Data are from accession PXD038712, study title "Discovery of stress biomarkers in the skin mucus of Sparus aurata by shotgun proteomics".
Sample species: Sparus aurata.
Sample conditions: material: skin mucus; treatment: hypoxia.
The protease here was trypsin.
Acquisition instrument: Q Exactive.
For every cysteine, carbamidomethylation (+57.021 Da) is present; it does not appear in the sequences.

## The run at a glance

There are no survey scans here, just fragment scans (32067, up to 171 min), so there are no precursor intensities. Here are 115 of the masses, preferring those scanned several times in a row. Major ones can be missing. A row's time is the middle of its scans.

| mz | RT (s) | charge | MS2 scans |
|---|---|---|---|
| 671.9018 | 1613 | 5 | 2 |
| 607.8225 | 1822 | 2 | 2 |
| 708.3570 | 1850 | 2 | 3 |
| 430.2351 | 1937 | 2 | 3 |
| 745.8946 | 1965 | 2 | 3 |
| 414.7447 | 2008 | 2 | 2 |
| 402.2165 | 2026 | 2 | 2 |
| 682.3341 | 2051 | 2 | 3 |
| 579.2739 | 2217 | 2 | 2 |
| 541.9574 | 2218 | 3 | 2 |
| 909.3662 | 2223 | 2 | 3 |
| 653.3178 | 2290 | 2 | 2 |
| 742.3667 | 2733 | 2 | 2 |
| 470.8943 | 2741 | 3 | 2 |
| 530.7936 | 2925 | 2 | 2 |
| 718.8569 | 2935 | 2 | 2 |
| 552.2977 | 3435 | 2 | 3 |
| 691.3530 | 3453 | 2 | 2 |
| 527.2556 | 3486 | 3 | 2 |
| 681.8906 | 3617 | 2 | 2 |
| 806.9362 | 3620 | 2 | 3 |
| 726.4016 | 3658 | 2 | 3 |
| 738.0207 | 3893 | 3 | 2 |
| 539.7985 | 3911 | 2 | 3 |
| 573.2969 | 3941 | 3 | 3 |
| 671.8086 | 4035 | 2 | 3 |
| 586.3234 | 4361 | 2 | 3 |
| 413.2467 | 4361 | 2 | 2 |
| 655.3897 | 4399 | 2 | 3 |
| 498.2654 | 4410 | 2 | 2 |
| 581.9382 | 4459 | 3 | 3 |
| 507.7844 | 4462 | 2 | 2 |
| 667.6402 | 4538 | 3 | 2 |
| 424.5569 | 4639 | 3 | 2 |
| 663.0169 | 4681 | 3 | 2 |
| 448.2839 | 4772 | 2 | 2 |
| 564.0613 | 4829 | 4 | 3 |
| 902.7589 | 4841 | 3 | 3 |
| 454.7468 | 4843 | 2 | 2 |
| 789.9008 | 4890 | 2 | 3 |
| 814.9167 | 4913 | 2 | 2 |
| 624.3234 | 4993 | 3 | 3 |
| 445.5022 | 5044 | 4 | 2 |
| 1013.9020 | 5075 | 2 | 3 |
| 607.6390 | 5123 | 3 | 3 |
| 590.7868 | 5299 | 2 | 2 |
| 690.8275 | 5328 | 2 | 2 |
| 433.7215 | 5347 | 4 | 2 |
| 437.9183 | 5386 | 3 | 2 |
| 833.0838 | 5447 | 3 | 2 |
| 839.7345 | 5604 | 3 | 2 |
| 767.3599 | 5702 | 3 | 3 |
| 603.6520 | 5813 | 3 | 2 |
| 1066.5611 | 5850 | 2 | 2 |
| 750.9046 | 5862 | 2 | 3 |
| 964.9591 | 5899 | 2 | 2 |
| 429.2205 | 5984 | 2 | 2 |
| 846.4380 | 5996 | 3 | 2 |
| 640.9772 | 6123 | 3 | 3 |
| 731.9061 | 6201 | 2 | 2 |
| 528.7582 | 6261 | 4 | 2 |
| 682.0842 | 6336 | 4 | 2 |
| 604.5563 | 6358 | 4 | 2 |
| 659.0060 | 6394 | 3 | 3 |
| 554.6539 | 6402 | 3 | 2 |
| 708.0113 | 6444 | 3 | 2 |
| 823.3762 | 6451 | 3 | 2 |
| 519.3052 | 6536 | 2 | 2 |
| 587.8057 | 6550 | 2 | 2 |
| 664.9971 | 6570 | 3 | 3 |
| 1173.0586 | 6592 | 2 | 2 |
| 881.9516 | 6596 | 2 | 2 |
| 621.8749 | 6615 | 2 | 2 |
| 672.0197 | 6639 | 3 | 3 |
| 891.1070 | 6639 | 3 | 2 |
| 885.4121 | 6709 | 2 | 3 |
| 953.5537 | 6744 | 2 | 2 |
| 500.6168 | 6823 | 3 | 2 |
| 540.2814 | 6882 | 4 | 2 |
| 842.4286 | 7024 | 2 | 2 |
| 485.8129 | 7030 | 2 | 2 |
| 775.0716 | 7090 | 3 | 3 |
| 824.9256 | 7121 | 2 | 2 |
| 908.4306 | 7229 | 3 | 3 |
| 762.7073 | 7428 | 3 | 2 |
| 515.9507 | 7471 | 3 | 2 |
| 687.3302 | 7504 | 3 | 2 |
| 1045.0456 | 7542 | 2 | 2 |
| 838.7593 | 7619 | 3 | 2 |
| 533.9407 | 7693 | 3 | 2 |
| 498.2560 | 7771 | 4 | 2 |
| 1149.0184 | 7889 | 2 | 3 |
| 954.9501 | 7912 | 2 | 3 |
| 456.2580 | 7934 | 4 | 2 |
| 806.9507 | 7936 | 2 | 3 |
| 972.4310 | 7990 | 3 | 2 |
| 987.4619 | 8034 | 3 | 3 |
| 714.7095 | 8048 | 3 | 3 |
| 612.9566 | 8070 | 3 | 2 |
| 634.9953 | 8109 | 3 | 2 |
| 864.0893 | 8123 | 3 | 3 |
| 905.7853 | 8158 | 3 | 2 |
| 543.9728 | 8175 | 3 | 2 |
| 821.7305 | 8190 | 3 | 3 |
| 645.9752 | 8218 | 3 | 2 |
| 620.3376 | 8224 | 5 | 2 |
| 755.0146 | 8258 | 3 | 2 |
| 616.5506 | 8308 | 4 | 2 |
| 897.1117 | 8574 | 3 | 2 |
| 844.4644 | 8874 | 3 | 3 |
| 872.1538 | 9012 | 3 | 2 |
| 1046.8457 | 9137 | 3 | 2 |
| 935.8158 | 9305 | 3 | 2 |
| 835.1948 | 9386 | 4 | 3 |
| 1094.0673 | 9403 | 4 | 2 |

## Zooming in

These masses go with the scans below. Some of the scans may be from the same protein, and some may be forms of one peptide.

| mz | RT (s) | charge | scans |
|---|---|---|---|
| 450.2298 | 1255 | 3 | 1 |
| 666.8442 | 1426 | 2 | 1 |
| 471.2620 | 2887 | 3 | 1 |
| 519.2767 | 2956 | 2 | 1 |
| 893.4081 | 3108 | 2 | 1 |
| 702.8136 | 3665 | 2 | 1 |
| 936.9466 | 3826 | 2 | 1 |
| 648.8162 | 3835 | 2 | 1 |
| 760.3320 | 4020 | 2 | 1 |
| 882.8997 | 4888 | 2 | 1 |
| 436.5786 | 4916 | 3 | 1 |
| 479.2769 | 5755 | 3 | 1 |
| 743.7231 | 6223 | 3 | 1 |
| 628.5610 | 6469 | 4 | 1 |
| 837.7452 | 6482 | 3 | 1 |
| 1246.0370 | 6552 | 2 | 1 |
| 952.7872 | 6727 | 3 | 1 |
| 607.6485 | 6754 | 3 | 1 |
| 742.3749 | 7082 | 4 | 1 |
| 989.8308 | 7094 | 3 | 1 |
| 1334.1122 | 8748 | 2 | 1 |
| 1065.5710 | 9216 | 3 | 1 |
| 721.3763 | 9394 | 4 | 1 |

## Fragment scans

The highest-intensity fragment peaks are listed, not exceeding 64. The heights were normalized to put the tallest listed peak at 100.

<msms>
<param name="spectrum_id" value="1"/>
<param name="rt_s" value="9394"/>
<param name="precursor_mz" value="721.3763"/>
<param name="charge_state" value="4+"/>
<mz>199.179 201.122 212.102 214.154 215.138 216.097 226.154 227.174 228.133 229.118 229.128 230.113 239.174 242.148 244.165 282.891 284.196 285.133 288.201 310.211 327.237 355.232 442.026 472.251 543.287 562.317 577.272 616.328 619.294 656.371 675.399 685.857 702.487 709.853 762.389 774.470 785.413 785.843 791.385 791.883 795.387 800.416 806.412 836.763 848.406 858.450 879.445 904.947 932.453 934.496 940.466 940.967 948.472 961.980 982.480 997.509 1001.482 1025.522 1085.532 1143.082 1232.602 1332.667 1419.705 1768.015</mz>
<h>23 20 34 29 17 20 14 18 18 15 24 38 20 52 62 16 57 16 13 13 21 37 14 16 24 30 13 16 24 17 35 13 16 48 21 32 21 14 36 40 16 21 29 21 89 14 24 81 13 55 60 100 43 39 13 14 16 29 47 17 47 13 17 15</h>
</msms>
Marked peaks:
ion	m/z
b3-H2O	212.102
b3	230.113
y5	562.317
y6	675.399
y12^2+	685.857
y7	774.470
y8	934.496
Candidate sequences:
1. GATQQILDEAERSLHDALCVLSQTVK (prob. 0.60)
Protein: T-complex protein 1 subunit beta (CCT2, A0A671W8P1), if the peptide is right
Likely interfering peptide: LGLALNYSVFHYEIANNPK (3+), giving y2 244.165, b3 284.196, b4 355.232, y4 472.251, y5 543.287, y6 656.371, y7 785.413, y8 948.472, y9 1085.532, y10 1232.602

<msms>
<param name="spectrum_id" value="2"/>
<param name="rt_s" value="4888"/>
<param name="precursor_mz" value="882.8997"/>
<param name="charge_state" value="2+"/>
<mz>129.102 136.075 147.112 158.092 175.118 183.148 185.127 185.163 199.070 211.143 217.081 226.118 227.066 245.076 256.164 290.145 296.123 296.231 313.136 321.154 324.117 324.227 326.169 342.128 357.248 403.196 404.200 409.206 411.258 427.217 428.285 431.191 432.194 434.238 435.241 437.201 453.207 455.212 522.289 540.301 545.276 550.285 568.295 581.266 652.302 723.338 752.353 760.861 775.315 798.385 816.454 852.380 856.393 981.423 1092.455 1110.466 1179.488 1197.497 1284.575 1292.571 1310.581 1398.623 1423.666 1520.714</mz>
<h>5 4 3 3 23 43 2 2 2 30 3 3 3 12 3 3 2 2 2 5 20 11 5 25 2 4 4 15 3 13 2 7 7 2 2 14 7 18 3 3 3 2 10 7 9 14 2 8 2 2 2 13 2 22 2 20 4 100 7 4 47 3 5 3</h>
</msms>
Marked peaks:
ion	m/z
imm(Y)	136.075
y1-NH3	158.092
y1	175.118
internal PI-CO	183.148
internal PI	211.143
a2	217.081
b2-H2O	227.066
b2	245.076
y2	290.145
b3-H2O	324.117
internal PII	324.227
internal DPI	326.169
b3	342.128
internal PIIS	411.258
a4	427.217
b4-H2O	437.201
y3	453.207
b4	455.212
a5	540.301
b5-H2O	550.285
b5	568.295
y4	581.266
y5	652.302
y6	723.338
y13-NH3^2+	752.353
y13^2+	760.861
y7	852.380
y8	981.423
y9-H2O	1092.455
y9	1110.466
y10-H2O	1179.488
y10	1197.497
y11-H2O	1292.571
y11	1310.581
y12	1423.666
y13	1520.714
Candidate sequences:
1. EDPIISEEEAAQYDR (prob. 0.99)
Protein: SUMO-activating enzyme subunit 1 (SAE1, A0A671WGM5)

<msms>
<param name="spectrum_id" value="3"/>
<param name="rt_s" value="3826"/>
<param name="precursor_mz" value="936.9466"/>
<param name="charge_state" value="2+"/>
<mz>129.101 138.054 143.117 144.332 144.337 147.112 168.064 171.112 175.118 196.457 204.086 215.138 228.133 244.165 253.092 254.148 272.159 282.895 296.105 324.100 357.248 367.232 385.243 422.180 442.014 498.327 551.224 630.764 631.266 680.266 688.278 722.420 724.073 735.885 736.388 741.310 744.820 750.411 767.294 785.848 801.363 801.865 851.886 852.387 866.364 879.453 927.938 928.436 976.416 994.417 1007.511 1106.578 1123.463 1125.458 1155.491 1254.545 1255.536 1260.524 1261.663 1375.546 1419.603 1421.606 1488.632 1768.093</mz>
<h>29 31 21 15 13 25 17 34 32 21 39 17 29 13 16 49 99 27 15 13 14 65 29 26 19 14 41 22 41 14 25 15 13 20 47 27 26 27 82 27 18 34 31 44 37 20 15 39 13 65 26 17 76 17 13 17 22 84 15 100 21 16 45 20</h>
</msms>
Marked peaks:
ion	m/z
a2	143.117
b2	171.112
y1	175.118
internal LT	215.138
internal QV	228.133
a3	244.165
internal DH	253.092
b3-H2O	254.148
b3	272.159
a4	357.248
b4-H2O	367.232
b4	385.243
y3	422.180
b5	498.327
y4	551.224
y10^2+	630.764
y5	680.266
y11^2+	688.278
a7	722.420
y12^2+	744.820
b7	750.411
y6	767.294
y13^2+	801.363
y14^2+	851.886
y14^2+ isotope	852.387
y7	866.364
b8	879.453
p-H2O^2+	927.938
y8-H2O	976.416
y8	994.417
b9	1007.511
b10	1106.578
y9	1123.463
y10	1260.524
y11	1375.546
y12	1488.632
Candidate sequences:
1. GLTLLDHEQVSEESCR (prob. 0.90)
Protein: SUMO-activating enzyme subunit 1 (SAE1, A0A671WGM5)

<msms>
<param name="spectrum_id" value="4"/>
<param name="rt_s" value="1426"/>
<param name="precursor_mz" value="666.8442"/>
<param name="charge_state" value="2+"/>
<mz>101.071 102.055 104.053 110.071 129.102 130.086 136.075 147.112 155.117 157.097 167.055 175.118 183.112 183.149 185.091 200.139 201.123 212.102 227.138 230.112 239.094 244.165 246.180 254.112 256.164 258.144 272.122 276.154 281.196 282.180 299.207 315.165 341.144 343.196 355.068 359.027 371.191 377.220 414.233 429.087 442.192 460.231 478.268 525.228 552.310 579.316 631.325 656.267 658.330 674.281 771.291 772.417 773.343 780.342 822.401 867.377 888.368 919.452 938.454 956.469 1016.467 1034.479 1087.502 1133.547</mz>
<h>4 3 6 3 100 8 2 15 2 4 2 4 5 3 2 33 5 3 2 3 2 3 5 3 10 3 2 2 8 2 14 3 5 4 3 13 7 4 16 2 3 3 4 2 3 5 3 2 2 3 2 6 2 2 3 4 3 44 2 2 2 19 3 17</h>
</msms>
Marked peaks:
ion	m/z
imm(E)	102.055
imm(M)	104.053
y1-H2O	129.102
y1-NH3	130.086
y1	147.112
b2-NH3	183.112
b2	200.139
internal PN	212.102
y2	246.180
b3-H2O	281.196
b3-NH3	282.180
b3	299.207
internal PNE	341.144
internal KVD	343.196
y3	377.220
b4	414.233
internal PNET	442.192
y8^2+	460.231
y4	478.268
y5	579.316
y11^2+	631.325
p-NH3^2+	658.330
internal PNETTM	674.281
y7	822.401
y8	919.452
b9-H2O	938.454
b9	956.469
y9-H2O	1016.467
y9	1034.479
b10	1087.502
y10	1133.547
Candidate sequences:
1. AKVDPNETTMVK (prob. 0.99)
Protein: SUMO-activating enzyme subunit 1 (SAE1, A0A671WGM5)

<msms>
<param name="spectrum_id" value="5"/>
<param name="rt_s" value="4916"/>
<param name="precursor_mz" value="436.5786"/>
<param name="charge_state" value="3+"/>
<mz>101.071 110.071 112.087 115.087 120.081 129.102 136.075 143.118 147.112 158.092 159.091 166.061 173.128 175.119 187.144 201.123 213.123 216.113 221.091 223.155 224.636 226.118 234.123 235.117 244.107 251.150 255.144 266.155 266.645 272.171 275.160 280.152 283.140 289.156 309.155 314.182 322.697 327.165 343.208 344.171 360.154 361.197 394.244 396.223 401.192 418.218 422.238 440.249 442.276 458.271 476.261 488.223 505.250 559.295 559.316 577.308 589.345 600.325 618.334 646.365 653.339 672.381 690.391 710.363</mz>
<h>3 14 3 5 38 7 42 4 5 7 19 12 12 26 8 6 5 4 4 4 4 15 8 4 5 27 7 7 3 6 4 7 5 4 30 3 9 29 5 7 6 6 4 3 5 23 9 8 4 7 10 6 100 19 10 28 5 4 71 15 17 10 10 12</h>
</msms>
Marked peaks:
ion	m/z
imm(Q)	101.071
imm(H)	110.071
imm(R-NH3)	112.087
y1-NH3	158.092
imm(W)	159.091
internal IS-CO	173.128
y1	175.119
internal IS	201.123
internal GW-CO	216.113
a2	223.155
internal PQ	226.118
internal HP	235.117
internal GW	244.107
b2	251.150
b5-H2O^2+	280.152
b5^2+	289.156
internal PQT-H2O	309.155
internal PQT	327.165
y2-NH3	344.171
y2	361.197
y3-NH3	401.192
y3	418.218
internal PQTI	440.249
b4	476.261
y4-NH3	488.223
y4	505.250
b5-H2O	559.295
b5	577.308
y5-H2O	600.325
y5	618.334
b6-H2O	672.381
b6	690.391
Candidate sequences:
1. IHPQTIISGWR (prob. 0.99)
Protein: T-complex protein 1 subunit beta (CCT2, A0A671W8P1)

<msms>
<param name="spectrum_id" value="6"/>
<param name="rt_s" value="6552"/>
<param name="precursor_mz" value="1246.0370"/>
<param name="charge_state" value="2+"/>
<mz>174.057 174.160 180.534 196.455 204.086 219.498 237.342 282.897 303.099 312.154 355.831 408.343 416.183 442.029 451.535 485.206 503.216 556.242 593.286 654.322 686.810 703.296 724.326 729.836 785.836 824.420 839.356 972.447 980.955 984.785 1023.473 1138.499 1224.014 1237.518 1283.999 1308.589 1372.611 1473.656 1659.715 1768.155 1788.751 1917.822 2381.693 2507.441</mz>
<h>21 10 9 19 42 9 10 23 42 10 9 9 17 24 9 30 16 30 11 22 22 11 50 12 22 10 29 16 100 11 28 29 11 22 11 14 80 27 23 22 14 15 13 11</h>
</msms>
Marked peaks:
ion	m/z
b1	174.057
b2	303.099
b3	416.183
b4-H2O	485.206
b4	503.216
b5-H2O	556.242
y5	593.286
y12^2+	686.810
b6	703.296
y6	724.326
y7	839.356
y9	1023.473
y10	1138.499
p-NH3^2+	1237.518
y12	1372.611
y13	1473.656
y15	1659.715
y16	1788.751
y17	1917.822
Candidate sequences:
1. [Acetyl]-MELSAEEGETPHDAIDMTTSER (prob. 0.99)
Protein: Symplekin scaffold protein (SYMPK, A0A671V4Z1)

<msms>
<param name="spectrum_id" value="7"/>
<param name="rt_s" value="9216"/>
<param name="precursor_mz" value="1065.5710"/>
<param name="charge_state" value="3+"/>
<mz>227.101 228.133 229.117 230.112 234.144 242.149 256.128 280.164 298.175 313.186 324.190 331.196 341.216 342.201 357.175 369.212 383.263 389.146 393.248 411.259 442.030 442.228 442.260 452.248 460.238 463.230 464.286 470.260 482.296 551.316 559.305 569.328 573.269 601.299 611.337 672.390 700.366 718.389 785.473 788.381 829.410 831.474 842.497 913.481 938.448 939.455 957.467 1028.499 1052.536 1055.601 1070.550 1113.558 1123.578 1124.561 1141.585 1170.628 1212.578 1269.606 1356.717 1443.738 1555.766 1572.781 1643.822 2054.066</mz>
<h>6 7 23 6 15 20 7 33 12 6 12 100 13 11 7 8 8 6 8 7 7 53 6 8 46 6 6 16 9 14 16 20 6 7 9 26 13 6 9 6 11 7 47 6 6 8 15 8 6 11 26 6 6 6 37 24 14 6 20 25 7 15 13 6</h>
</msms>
Marked peaks:
ion	m/z
internal EP	227.101
internal QV	228.133
b2	229.117
y2	234.144
internal LQ	242.149
internal PLS-H2O	280.164
internal PLS	298.175
y3-H2O	313.186
b3-H2O	324.190
y3	331.196
internal VLQ	341.216
b3	342.201
internal APLS	369.212
internal VGLL	383.263
internal MEQ	389.146
internal PLSL	411.259
y4-H2O	442.228
b4-H2O	452.248
y4	460.238
b4	470.260
internal PLSLA	482.296
b5-H2O	551.316
y5	559.305
b5	569.328
internal PLSLAE	611.337
y6	672.390
b6	700.366
y7	785.473
b7	829.410
y8	842.497
b8-H2O	939.455
b8	957.467
b9-H2O	1052.536
y10	1055.601
b9	1070.550
b10-H2O	1123.578
b10-NH3	1124.561
b10	1141.585
y11	1170.628
y12	1356.717
y13	1443.738
y14-NH3	1555.766
y14	1572.781
y15	1643.822
y19	2054.066
Candidate sequences:
1. EVLQVMEQLAPLSLAESWDNVGLLVEPSK (prob. 0.90)
Protein: NIF3-like protein 1 (nif3l1, A0A671YGQ0)

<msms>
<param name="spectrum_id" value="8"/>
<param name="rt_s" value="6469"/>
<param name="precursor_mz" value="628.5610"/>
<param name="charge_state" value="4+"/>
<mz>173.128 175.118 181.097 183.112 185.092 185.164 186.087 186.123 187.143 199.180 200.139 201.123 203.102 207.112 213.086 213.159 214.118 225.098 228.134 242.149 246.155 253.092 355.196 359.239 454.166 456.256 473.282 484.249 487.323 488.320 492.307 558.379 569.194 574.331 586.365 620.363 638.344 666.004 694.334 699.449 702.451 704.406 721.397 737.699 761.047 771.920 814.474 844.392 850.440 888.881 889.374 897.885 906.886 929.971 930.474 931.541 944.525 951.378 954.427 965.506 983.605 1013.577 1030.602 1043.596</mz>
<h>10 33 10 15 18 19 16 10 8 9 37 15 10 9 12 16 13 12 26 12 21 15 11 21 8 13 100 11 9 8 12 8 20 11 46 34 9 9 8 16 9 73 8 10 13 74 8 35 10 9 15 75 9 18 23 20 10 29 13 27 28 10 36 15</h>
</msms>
Marked peaks:
ion	m/z
y1	175.118
internal LN-CO	200.139
a2	203.102
b2-H2O	213.086
internal HS	225.098
internal LN	228.134
y2	246.155
internal DH	253.092
y3	359.239
internal DHSN	454.166
y4-NH3	456.256
y4	473.282
y5	586.365
y17^3+	666.004
y6	699.449
y20^3+	761.047
y13^2+	771.920
y7	814.474
b16-H2O^2+	897.885
b16^2+	906.886
y16^2+	929.971
y16^2+ isotope	930.474
b9-H2O	951.378
b17-H2O^2+	954.427
Candidate sequences:
1. ETAVDHSNDPARFQEDLLNIAR (prob. 0.99)
Protein: T-complex protein 1 subunit beta (CCT2, A0A671W8P1)

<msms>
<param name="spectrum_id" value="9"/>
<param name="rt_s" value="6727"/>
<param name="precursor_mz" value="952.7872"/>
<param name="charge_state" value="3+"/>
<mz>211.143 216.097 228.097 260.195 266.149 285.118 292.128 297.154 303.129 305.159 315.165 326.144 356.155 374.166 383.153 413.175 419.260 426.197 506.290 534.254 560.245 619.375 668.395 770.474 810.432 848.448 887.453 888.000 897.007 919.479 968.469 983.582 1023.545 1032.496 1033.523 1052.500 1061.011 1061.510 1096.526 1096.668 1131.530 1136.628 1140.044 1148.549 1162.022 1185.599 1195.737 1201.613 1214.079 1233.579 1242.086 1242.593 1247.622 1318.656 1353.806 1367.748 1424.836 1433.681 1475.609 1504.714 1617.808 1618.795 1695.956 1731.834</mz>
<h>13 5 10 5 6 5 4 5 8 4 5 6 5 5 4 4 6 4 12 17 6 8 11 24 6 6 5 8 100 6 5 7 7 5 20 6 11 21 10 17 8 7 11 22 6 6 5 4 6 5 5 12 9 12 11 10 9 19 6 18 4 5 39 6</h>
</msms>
Marked peaks:
ion	m/z
internal SAG	216.097
b3-H2O	228.097
b4-H2O	285.118
internal GFS	292.128
b4	303.129
b5-H2O	356.155
b5	374.166
b6-H2O	413.175
y4	419.260
y5	506.290
b7-H2O	560.245
y6	619.375
y8	848.448
y9	919.479
y19^2+	968.469
y21^2+	1032.496
y10	1033.523
y22-NH3^2+	1052.500
y22^2+	1061.011
y22^2+ isotope	1061.510
y23^2+	1096.526
y11-NH3	1131.530
y24^2+	1140.044
y11	1148.549
y26-NH3^2+	1233.579
y26^2+	1242.086
y26^2+ isotope	1242.593
y12	1247.622
y13	1318.656
y14	1433.681
y15	1504.714
y16	1617.808
y17	1731.834
Candidate sequences:
1. SSAGAGFSAGGAGFNLADAVDNANDISGSKK (prob. 0.99)
Protein: Keratin, type I cytoskeletal 13-like (LOC115575999, A0A671WD04) (or a close relative)

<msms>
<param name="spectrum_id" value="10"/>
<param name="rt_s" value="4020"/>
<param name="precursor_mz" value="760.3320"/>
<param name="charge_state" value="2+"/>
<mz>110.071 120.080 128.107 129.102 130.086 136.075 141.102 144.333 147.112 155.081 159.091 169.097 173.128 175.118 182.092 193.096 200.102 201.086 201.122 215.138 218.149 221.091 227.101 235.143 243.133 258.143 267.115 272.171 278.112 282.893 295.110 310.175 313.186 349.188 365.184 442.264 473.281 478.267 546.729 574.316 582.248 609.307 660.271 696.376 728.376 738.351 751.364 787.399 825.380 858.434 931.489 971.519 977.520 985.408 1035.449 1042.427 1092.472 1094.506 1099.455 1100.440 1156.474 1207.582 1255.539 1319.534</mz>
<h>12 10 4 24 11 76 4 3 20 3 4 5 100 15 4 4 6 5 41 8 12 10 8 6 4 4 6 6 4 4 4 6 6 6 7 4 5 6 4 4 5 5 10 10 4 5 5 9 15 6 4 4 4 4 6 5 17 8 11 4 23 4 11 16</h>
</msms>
Marked peaks:
ion	m/z
y1-H2O	129.102
y1-NH3	130.086
imm(Y)	136.075
y1	147.112
a2	173.128
internal YG-CO	193.096
b2	201.122
y2	218.149
internal YG	221.091
internal YGG	278.112
y3	365.184
y4	478.267
y5	609.307
y12^2+	660.271
y6	738.351
y7	825.380
y8	985.408
y10-CH4SO	1035.449
y9	1042.427
y11-CH4SO	1092.472
y10	1099.455
y11	1156.474
y12-CH4SO	1255.539
y12	1319.534
Candidate sequences:
1. TVYGGGCSEMLM[Oxidation]AK (prob. 0.90)
2. TVYGGGCSEM[Oxidation]LMAK (prob. 0.05)
Protein: T-complex protein 1 subunit beta (CCT2, A0A671W8P1)
Likely interfering peptide: ADRDESSPYAAM[Oxidation]LAAQDVAQR (3+), giving y1 175.118, y4 473.281, y7 787.399, y8 858.434, y9 971.519

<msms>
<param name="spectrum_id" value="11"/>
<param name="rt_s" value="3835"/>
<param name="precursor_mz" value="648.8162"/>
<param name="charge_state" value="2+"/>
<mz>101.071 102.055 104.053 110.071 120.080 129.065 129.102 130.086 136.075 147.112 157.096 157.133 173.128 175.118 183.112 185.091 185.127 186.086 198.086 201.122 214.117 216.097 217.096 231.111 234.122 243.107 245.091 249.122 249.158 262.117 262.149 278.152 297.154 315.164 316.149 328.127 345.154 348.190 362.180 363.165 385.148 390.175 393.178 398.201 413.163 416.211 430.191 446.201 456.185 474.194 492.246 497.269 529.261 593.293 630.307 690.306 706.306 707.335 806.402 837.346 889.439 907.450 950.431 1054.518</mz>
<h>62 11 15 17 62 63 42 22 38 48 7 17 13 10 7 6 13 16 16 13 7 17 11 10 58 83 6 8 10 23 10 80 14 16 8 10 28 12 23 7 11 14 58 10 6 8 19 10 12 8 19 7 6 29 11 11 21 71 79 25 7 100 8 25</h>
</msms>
Marked peaks:
ion	m/z
a2	101.071
imm(M)	104.053
imm(F)	120.080
b2	129.065
y1-H2O	129.102
y1-NH3	130.086
y1	147.112
internal TV-CO	173.128
internal TV-H2O	183.112
internal AN	186.086
internal NT-H2O	198.086
internal TV	201.122
internal VN	214.117
internal NT	216.097
internal FT-H2O	231.111
internal NF-CO	234.122
b3	243.107
internal FT	249.122
internal NF	262.117
y2	278.152
internal TVN-H2O	297.154
internal TVN	315.164
internal TVD	316.149
internal NFT-H2O	345.154
internal FTV	348.190
a4	362.180
internal NFT	363.165
b4	390.175
y3	393.178
internal TVNT	416.211
internal NTVD	430.191
b5-NH3	474.194
y4	492.246
y5	593.293
y6-NH3	690.306
y6	707.335
y7	806.402
y8-H2O	889.439
y8	907.450
y9	1054.518
Candidate sequences:
1. GANFTVNTVDMK (prob. 0.99)
Protein: Chloride intracellular channel protein 2 (CLIC3, A0A671W8S0)

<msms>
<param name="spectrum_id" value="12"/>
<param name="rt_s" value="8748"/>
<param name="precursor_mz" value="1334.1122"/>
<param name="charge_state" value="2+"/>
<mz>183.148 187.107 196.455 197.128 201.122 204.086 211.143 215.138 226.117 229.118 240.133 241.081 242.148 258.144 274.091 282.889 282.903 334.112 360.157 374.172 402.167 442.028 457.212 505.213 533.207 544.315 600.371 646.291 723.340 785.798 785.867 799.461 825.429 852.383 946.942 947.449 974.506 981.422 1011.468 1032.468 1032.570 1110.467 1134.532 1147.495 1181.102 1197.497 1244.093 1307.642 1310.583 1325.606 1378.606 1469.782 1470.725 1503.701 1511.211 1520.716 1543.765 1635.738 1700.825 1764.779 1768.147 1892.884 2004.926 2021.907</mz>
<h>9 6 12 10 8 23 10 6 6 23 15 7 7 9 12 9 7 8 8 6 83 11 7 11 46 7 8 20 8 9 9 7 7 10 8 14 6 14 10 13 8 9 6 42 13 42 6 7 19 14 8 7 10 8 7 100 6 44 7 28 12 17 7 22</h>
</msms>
Against scan 2, this peptide measures about 902.42 Da heavier. The peaks in common include scan 2's y6, y7, y8, y9, y10, y11 and y13. Moved by the same mass: scan 2's b2 to 1147.495 (b9 here), b5 to 1470.725 (b12 here).
Marked peaks:
ion	m/z
internal PI-CO	183.148
internal IS	201.122
internal PI	211.143
internal ID	229.118
internal EK-H2O	240.133
internal EK	258.144
internal IDM	360.157
a3	374.172
b3	402.167
a4	505.213
b4	533.207
b5	646.291
y6	723.340
y7	852.383
y16^2+	946.942
y16^2+ isotope	947.449
y8	981.422
y17^2+	1011.468
b8	1032.468
y9	1110.467
b9	1147.495
y10	1197.497
y11	1310.583
p-NH3^2+	1325.606
b12	1470.725
y13-NH3	1503.701
y13	1520.716
y14	1635.738
y15	1764.779
y16	1892.884
y17	2021.907
Candidate sequences:
1. [Acetyl]-MIDMIEKEDPIISEEEAAQYDR (prob. 0.99)
Protein: SUMO-activating enzyme subunit 1 (SAE1, A0A671WGM5)

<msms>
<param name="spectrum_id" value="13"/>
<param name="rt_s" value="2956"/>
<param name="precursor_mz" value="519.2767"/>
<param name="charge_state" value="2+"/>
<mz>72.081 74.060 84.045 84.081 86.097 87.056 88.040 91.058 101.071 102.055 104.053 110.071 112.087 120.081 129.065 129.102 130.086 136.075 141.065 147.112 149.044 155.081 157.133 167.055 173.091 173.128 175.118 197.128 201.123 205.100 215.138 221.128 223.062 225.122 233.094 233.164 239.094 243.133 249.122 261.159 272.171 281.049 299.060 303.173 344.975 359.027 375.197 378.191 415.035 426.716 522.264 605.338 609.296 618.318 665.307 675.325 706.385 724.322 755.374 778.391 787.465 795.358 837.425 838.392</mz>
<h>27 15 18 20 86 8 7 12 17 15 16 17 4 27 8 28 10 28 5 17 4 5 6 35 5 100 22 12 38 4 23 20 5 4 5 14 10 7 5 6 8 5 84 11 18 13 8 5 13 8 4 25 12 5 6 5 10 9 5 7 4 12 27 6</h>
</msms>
Marked peaks:
ion	m/z
imm(V)	72.081
a1	74.060
imm(M)	104.053
imm(R-NH3)	112.087
imm(Y)	136.075
a2	173.128
y1	175.118
b2	201.123
y5^2+	303.173
y5	605.338
y6	706.385
y7	837.425
Candidate sequences:
1. TVMTPYAVR (prob. 0.99)
Protein: Extracellular matrix protein 1b (LOC115567919, A0A671X3S3)

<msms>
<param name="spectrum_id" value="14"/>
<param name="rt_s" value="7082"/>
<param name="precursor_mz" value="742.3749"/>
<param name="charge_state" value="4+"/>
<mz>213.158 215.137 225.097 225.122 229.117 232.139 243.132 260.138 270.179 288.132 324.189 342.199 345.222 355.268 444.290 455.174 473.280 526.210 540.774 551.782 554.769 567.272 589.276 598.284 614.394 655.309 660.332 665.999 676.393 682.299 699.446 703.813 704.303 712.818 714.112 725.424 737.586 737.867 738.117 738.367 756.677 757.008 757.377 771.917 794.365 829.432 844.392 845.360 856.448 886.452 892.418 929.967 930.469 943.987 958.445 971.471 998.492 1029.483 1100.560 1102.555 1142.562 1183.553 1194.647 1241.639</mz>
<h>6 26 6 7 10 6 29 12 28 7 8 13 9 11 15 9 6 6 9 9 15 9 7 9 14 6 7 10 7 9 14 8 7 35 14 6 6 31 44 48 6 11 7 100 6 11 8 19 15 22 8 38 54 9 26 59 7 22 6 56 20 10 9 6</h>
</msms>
Against scan 8, this peptide measures about 455.26 Da heavier. The peaks in common include scan 8's y4, y6, y13^2+, y16^2+ and y17^3+.
Marked peaks:
ion	m/z
internal HS	225.097
internal DL	229.117
y4	473.280
b10^2+	554.769
b11-H2O^2+	589.276
b11^2+	598.284
b12^2+	655.309
y17^3+	665.999
y6	699.446
b13-H2O^2+	703.813
b13-NH3^2+	704.303
b13^2+	712.818
p-H2O^4+	737.867
p-NH3^4+	738.117
p-NH3^4+ isotope	738.367
b20^3+	756.677
b20^3+ isotope	757.008
b7	757.377
y13^2+	771.917
b21^3+	794.365
y14^2+	829.432
b8	856.448
y15^2+	886.452
y16^2+	929.967
y16^2+ isotope	930.469
b9	971.471
y17^2+	998.492
Candidate sequences:
1. DALRETAVDHSNDPARFQEDLLNIAR (prob. 0.90)
Protein: T-complex protein 1 subunit beta (CCT2, A0A671W8P1)
Likely interfering peptide: ELVLALYDYQEK (2+), giving b2 243.132, b3 342.199, y4 567.272, y5 682.299, y6 845.360, y7 958.445, y8 1029.483, y9 1142.562, y10 1241.639

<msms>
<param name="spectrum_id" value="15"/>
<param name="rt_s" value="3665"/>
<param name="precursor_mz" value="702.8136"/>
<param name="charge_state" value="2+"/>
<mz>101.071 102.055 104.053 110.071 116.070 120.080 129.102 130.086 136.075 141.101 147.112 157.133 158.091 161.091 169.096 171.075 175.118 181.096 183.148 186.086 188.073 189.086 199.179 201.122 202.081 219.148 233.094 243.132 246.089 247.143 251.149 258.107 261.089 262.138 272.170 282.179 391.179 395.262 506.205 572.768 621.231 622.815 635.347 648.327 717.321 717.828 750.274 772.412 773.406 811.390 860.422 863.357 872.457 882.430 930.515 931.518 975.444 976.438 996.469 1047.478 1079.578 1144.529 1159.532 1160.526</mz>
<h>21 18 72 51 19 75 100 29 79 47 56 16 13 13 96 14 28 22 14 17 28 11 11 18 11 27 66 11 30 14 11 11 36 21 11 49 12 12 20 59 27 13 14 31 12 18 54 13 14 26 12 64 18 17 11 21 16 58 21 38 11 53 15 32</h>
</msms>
Marked peaks:
ion	m/z
imm(E)	102.055
imm(M)	104.053
y1-H2O	129.102
y1-NH3	130.086
y1	147.112
a2	233.094
b2	261.089
y2	262.138
internal PAL	282.179
y3	391.179
internal PALI	395.262
y4	506.205
y10^2+	572.768
y5	621.231
y6	750.274
y7	863.357
y8	976.438
y9	1047.478
y10	1144.529
Candidate sequences:
1. MEPALIEDDEDK (prob. 0.99)
Protein: Symplekin scaffold protein (SYMPK, A0A671V4Z1)

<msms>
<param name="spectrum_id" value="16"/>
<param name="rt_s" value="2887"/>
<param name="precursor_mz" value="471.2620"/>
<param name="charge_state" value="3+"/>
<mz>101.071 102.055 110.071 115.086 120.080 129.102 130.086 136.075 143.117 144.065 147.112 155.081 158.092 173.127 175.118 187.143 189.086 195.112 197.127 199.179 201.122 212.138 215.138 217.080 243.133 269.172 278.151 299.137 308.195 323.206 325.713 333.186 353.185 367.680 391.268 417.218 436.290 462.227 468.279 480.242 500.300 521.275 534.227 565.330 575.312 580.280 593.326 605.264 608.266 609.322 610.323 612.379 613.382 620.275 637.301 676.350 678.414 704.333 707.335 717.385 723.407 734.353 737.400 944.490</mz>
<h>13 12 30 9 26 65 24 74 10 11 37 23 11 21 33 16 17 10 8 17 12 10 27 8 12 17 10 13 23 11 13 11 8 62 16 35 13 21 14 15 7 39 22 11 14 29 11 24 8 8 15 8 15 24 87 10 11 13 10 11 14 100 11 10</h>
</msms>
Marked peaks:
ion	m/z
imm(Q)	101.071
imm(E)	102.055
imm(Y)	136.075
internal PG	155.081
y1-NH3	158.092
y1	175.118
internal PP	195.112
a2	215.138
b2	243.133
internal PPL	308.195
internal KPP	323.206
y7^2+	367.680
y4	417.218
internal KPPL	436.290
b4	468.279
y10^2+	521.275
b5	565.330
y5	580.280
b12-H2O^2+	610.323
y6-NH3	620.275
y6	637.301
b6	678.414
y7	734.353
y9	944.490
Candidate sequences:
1. LEKPPLPGYGQGR (prob. 0.99)
Protein: NIF3-like protein 1 (nif3l1, A0A671YGQ0)

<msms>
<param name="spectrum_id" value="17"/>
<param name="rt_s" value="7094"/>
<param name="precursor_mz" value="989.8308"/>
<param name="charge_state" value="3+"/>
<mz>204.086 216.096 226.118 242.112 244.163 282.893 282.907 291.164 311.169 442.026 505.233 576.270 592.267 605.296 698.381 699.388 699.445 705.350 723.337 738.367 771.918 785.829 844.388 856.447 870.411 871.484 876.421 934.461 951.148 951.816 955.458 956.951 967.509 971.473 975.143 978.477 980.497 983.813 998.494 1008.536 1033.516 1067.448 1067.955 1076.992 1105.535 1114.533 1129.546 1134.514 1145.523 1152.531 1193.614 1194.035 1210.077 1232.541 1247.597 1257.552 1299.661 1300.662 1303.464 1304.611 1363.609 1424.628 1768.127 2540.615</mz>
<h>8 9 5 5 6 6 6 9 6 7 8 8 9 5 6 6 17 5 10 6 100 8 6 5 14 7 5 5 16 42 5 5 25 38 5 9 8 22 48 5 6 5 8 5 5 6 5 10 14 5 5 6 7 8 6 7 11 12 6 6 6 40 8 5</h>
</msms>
Marked peaks:
ion	m/z
y6	699.445
y13^2+	771.918
b8	856.447
y25^3+	951.148
b9	971.473
p-NH3^3+	983.813
y17^2+	998.494
b19^2+	1076.992
y19^2+	1105.535
b20^2+	1134.514
b22^2+	1247.597
b23^2+	1304.611
b13	1424.628
Candidate sequences:
1. DALRETAVDHSNDPARFQEDLLNIAR via the M+1 peak (prob. 0.90)
Protein: T-complex protein 1 subunit beta (CCT2, A0A671W8P1)

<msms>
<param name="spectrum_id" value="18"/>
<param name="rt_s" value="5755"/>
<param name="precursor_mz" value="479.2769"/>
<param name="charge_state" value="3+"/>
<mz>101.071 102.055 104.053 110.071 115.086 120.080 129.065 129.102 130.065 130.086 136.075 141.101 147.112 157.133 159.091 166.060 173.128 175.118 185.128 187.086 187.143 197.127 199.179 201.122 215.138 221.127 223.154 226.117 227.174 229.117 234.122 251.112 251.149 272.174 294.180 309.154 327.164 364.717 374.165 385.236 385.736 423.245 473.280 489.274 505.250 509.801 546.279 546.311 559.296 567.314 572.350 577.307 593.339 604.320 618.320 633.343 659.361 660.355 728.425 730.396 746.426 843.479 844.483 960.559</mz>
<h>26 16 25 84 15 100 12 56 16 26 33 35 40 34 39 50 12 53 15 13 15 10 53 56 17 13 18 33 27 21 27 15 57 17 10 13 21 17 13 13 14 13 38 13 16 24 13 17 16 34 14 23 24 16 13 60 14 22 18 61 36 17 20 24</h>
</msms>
Compared with scan 5, this peptide measures about 128.09 Da heavier. The peaks in common include that scan's b2 and b5. Moved by the same mass: scan 5's y3 to 546.311 (y4 here), y4 to 633.343 (y5 here), y5 to 746.426 (y6 here).
Marked peaks:
ion	m/z
imm(Q)	101.071
imm(H)	110.071
y1-H2O	129.102
y1-NH3	130.086
y1	147.112
imm(W)	159.091
a2	223.154
b2	251.149
internal PQT-H2O	309.154
internal PQT	327.164
y4	546.311
b5-H2O	559.296
b5	577.307
y10^2+	593.339
y5	633.343
y6	746.426
y8	960.559
Candidate sequences:
1. IHPQTIISGWRK (prob. 0.99)
Protein: T-complex protein 1 subunit beta (CCT2, A0A671W8P1)

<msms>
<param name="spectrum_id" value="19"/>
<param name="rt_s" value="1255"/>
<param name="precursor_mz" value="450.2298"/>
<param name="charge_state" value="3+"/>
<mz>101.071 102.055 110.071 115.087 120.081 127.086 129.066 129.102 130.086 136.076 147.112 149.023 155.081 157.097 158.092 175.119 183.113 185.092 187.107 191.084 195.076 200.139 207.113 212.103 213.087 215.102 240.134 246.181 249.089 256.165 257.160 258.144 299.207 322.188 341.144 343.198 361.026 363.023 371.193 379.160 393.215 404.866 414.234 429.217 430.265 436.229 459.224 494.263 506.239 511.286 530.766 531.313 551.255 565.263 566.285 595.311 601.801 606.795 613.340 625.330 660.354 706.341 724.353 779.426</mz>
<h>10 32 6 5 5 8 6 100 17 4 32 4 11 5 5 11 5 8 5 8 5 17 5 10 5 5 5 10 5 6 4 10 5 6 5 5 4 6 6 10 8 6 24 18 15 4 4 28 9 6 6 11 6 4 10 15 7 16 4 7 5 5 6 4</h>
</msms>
Compared with scan 4, the neutral mass is about 15.99 Da heavier. Shared peaks include scan 4's b2, b3, b4, y1 and y2. Moved by the same mass: that scan's y3 to 393.215, y4 to 494.263, y5 to 595.311.
Marked peaks:
ion	m/z
imm(E)	102.055
y1-H2O	129.102
y1-NH3	130.086
y1	147.112
b2-NH3	183.113
b2	200.139
y2	246.181
b3	299.207
internal PNE	341.144
internal KVD	343.198
y3	393.215
b4	414.234
y4-CH4SO	430.265
y8-H2O^2+	459.224
y4	494.263
b5	511.286
y5-CH4SO	531.313
y5	595.311
b6	625.330
y6-CH4SO	660.354
y6-H2O	706.341
y6	724.353
Candidate sequences:
1. AKVDPNETTM[Oxidation]VK (prob. 0.99)
Protein: SUMO-activating enzyme subunit 1 (SAE1, A0A671WGM5)

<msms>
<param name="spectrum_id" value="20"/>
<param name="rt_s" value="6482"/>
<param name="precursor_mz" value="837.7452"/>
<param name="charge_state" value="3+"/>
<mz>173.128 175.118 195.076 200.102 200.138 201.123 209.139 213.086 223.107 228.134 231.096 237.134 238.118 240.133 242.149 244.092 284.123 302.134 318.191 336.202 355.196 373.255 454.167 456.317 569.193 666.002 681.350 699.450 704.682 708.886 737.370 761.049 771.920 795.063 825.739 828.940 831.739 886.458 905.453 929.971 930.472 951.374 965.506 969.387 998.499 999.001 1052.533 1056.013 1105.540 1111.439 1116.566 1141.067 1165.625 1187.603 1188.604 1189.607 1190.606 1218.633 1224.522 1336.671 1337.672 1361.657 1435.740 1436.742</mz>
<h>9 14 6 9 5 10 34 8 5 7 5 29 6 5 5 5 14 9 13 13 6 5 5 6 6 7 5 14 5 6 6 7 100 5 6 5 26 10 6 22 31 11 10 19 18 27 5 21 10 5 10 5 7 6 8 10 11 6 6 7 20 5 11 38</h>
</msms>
The same neutral mass as scan 8, at another charge and at about the same time. The peaks in common include that scan's y1, y6, y13^2+, y16^2+ and y20^3+.
Marked peaks:
ion	m/z
y1	175.118
internal LN-CO	200.138
b2-H2O	213.086
internal LN	228.134
b2	231.096
b3-H2O	284.123
b3	302.134
internal DHSN	454.167
y6	699.450
y19^3+	737.370
y20^3+	761.049
y13^2+	771.920
p-H2O^3+	831.739
y15^2+	886.458
y16^2+	929.971
y16^2+ isotope	930.472
b9-H2O	951.374
b9	969.387
y17^2+	998.499
y17^2+ isotope	999.001
y18^2+	1056.013
y19^2+	1105.540
y20^2+	1141.067
y10	1218.633
Candidate sequences:
1. ETAVDHSNDPARFQEDLLNIAR (prob. 0.90)
Protein: T-complex protein 1 subunit beta (CCT2, A0A671W8P1)

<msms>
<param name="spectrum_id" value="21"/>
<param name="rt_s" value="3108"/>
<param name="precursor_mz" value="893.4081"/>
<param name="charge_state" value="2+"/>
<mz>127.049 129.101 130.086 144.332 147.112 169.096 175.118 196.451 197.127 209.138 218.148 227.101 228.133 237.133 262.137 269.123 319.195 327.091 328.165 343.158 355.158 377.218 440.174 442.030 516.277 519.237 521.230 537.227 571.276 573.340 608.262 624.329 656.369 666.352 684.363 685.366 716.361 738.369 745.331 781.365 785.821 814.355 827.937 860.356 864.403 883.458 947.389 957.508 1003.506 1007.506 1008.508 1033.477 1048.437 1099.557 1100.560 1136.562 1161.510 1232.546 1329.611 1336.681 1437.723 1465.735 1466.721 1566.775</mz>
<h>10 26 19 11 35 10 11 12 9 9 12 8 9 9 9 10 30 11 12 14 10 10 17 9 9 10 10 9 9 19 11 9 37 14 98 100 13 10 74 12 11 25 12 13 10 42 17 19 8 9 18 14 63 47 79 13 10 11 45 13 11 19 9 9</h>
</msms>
Marked peaks:
ion	m/z
y1-H2O	129.101
y1-NH3	130.086
y1	147.112
b3	228.133
y2	262.137
b4	343.158
internal PEQ	355.158
b5-NH3	440.174
y4	519.237
b6-NH3	537.227
b7-NH3	608.262
b8	738.369
y6	745.331
y7	860.356
y8	947.389
y9	1048.437
y10	1161.510
y11	1232.546
y12	1329.611
Candidate sequences:
1. GGIDNPAITSDPEQEDK (prob. 0.99)
Protein: Rho GTPase activating protein 5 (ARHGAP5, A0A671VYX3)
Likely interfering peptide: EREVGIPPEQSLETAK (2+), giving y2 218.148, y3 319.195, b5 571.276, b6 684.363, b9 1007.506, y10 1099.557

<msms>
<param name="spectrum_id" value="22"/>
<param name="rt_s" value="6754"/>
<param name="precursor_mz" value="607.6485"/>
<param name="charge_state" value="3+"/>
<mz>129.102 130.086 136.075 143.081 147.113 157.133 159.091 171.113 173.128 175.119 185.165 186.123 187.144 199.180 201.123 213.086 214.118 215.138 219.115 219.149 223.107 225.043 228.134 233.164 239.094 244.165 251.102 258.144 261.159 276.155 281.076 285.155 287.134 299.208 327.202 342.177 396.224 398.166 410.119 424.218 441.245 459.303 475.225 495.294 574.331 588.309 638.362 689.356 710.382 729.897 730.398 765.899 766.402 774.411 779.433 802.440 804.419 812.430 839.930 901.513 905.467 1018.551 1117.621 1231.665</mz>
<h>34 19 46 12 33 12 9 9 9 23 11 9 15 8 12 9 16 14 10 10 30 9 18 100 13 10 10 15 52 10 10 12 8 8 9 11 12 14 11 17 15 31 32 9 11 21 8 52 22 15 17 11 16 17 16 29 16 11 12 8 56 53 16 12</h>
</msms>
Marked peaks:
ion	m/z
y1-H2O	129.102
y1-NH3	130.086
imm(Y)	136.075
b2	143.081
y1	147.113
y2-H2O	258.144
y2	276.155
y10-NH3^2+	588.309
y12^2+	710.382
y13-NH3^2+	765.899
y13-NH3^2+ isotope	766.402
y13^2+	774.411
y14^2+	839.930
Candidate sequences:
1. AAMQNLNDRLAAYLEK (prob. 0.90)
Protein: Keratin, type I cytoskeletal 13-like (LOC115575999, A0A671WD04) (or a close relative)

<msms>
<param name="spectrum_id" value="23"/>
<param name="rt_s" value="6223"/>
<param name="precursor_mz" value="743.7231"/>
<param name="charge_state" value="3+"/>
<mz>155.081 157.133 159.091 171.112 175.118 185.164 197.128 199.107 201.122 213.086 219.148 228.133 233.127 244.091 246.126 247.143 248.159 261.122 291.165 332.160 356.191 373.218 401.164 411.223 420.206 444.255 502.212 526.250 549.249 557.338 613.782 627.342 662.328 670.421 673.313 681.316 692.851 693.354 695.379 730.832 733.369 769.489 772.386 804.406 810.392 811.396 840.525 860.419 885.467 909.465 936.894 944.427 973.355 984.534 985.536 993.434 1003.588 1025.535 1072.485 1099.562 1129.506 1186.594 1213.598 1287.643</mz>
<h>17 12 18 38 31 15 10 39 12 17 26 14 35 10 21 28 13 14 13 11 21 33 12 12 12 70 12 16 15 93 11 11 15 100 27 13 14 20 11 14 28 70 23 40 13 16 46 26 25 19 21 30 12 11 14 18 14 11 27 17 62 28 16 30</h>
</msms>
Marked peaks:
ion	m/z
internal GP	155.081
internal AV	171.112
y1	175.118
internal PT	199.107
a2	201.122
internal PY-CO	233.127
internal DQ	244.091
internal PY	261.122
internal PYA	332.160
y3-NH3	356.191
y3	373.218
y4	444.255
y5	557.338
b11^2+	613.782
b5	627.342
y6	670.421
b13^2+	730.832
y7	769.489
b7-H2O	811.396
y8	840.525
b8	944.427
y9	1003.588
b9	1072.485
b10	1129.506
Candidate sequences:
1. IDRIEDSDQGPYAVILAPTR (prob. 0.99)
Protein: Probable ATP-dependent RNA helicase DDX23 (DDX23, A0A671VTA5)

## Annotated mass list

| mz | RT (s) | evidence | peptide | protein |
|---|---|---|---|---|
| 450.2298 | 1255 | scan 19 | AKVDPNETTM[Oxidation]VK | SAE1 |
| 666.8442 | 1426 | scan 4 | AKVDPNETTMVK | SAE1 |
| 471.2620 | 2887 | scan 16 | LEKPPLPGYGQGR | nif3l1 |
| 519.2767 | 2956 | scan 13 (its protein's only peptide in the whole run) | TVMTPYAVR | Extracellular matrix protein 1b (A0A671X3S3) (rests on one peptide) |
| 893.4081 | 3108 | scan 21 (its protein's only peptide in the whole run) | GGIDNPAITSDPEQEDK | ARHGAP5 (rests on one peptide) |
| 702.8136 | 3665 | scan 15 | MEPALIEDDEDK | SYMPK |
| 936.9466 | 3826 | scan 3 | GLTLLDHEQVSEESCR | SAE1 |
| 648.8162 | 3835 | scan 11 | GANFTVNTVDMK | CLIC3 |
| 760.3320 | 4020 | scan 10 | TVYGGGCSEMLM[Oxidation]AK (site uncertain) | CCT2 |
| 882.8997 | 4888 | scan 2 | EDPIISEEEAAQYDR | SAE1 |
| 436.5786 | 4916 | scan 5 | IHPQTIISGWR | CCT2 |
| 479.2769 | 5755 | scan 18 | IHPQTIISGWRK | CCT2 |
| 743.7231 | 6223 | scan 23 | IDRIEDSDQGPYAVILAPTR | DDX23 |
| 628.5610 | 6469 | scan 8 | ETAVDHSNDPARFQEDLLNIAR | CCT2 |
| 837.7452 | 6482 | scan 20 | ETAVDHSNDPARFQEDLLNIAR | CCT2 |
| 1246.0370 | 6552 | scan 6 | [Acetyl]-MELSAEEGETPHDAIDMTTSER | SYMPK |
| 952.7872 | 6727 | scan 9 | SSAGAGFSAGGAGFNLADAVDNANDISGSKK | Keratin, type I cytoskeletal 13-like (A0A671WD04) (or a close relative) |
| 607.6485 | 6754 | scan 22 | AAMQNLNDRLAAYLEK | Keratin, type I cytoskeletal 13-like (A0A671WD04) (or a close relative) |
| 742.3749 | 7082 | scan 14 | DALRETAVDHSNDPARFQEDLLNIAR | CCT2 |
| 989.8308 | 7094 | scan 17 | DALRETAVDHSNDPARFQEDLLNIAR via the M+1 peak | CCT2 |
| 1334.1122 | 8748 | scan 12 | [Acetyl]-MIDMIEKEDPIISEEEAAQYDR | SAE1 |
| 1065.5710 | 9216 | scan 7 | EVLQVMEQLAPLSLAESWDNVGLLVEPSK | nif3l1 |
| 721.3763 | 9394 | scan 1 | GATQQILDEAERSLHDALCVLSQTVK (uncertain) | CCT2, if the peptide is right |

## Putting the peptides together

- Scans 2, 3, 4, 12 and 19: 4 peptides of SUMO-activating enzyme subunit 1 (SAE1, A0A671WGM5). These scans cover residues 1-22, 63-78 and 199-210 of its 348 residues.
- Scans 5, 8, 10, 14, 17, 18 and 20: 5 peptides of T-complex protein 1 subunit beta (CCT2, A0A671W8P1). These scans cover residues 121-132, 139-164 and 406-419 of its 535 residues. Scan 1 may belong here too.
- Scans 6 and 15: 2 peptides of Symplekin scaffold protein (SYMPK, A0A671V4Z1). These scans cover residues 1-22 and 381-392 of its 1253 residues.
- Scans 7 and 16: 2 peptides of NIF3-like protein 1 (nif3l1, A0A671YGQ0). These scans cover residues 83-111 and 288-300 of its 425 residues.
- Scans 9 and 22: 2 peptides of Keratin, type I cytoskeletal 13-like (LOC115575999, A0A671WD04). These scans cover residues 45-91 of its 432 residues.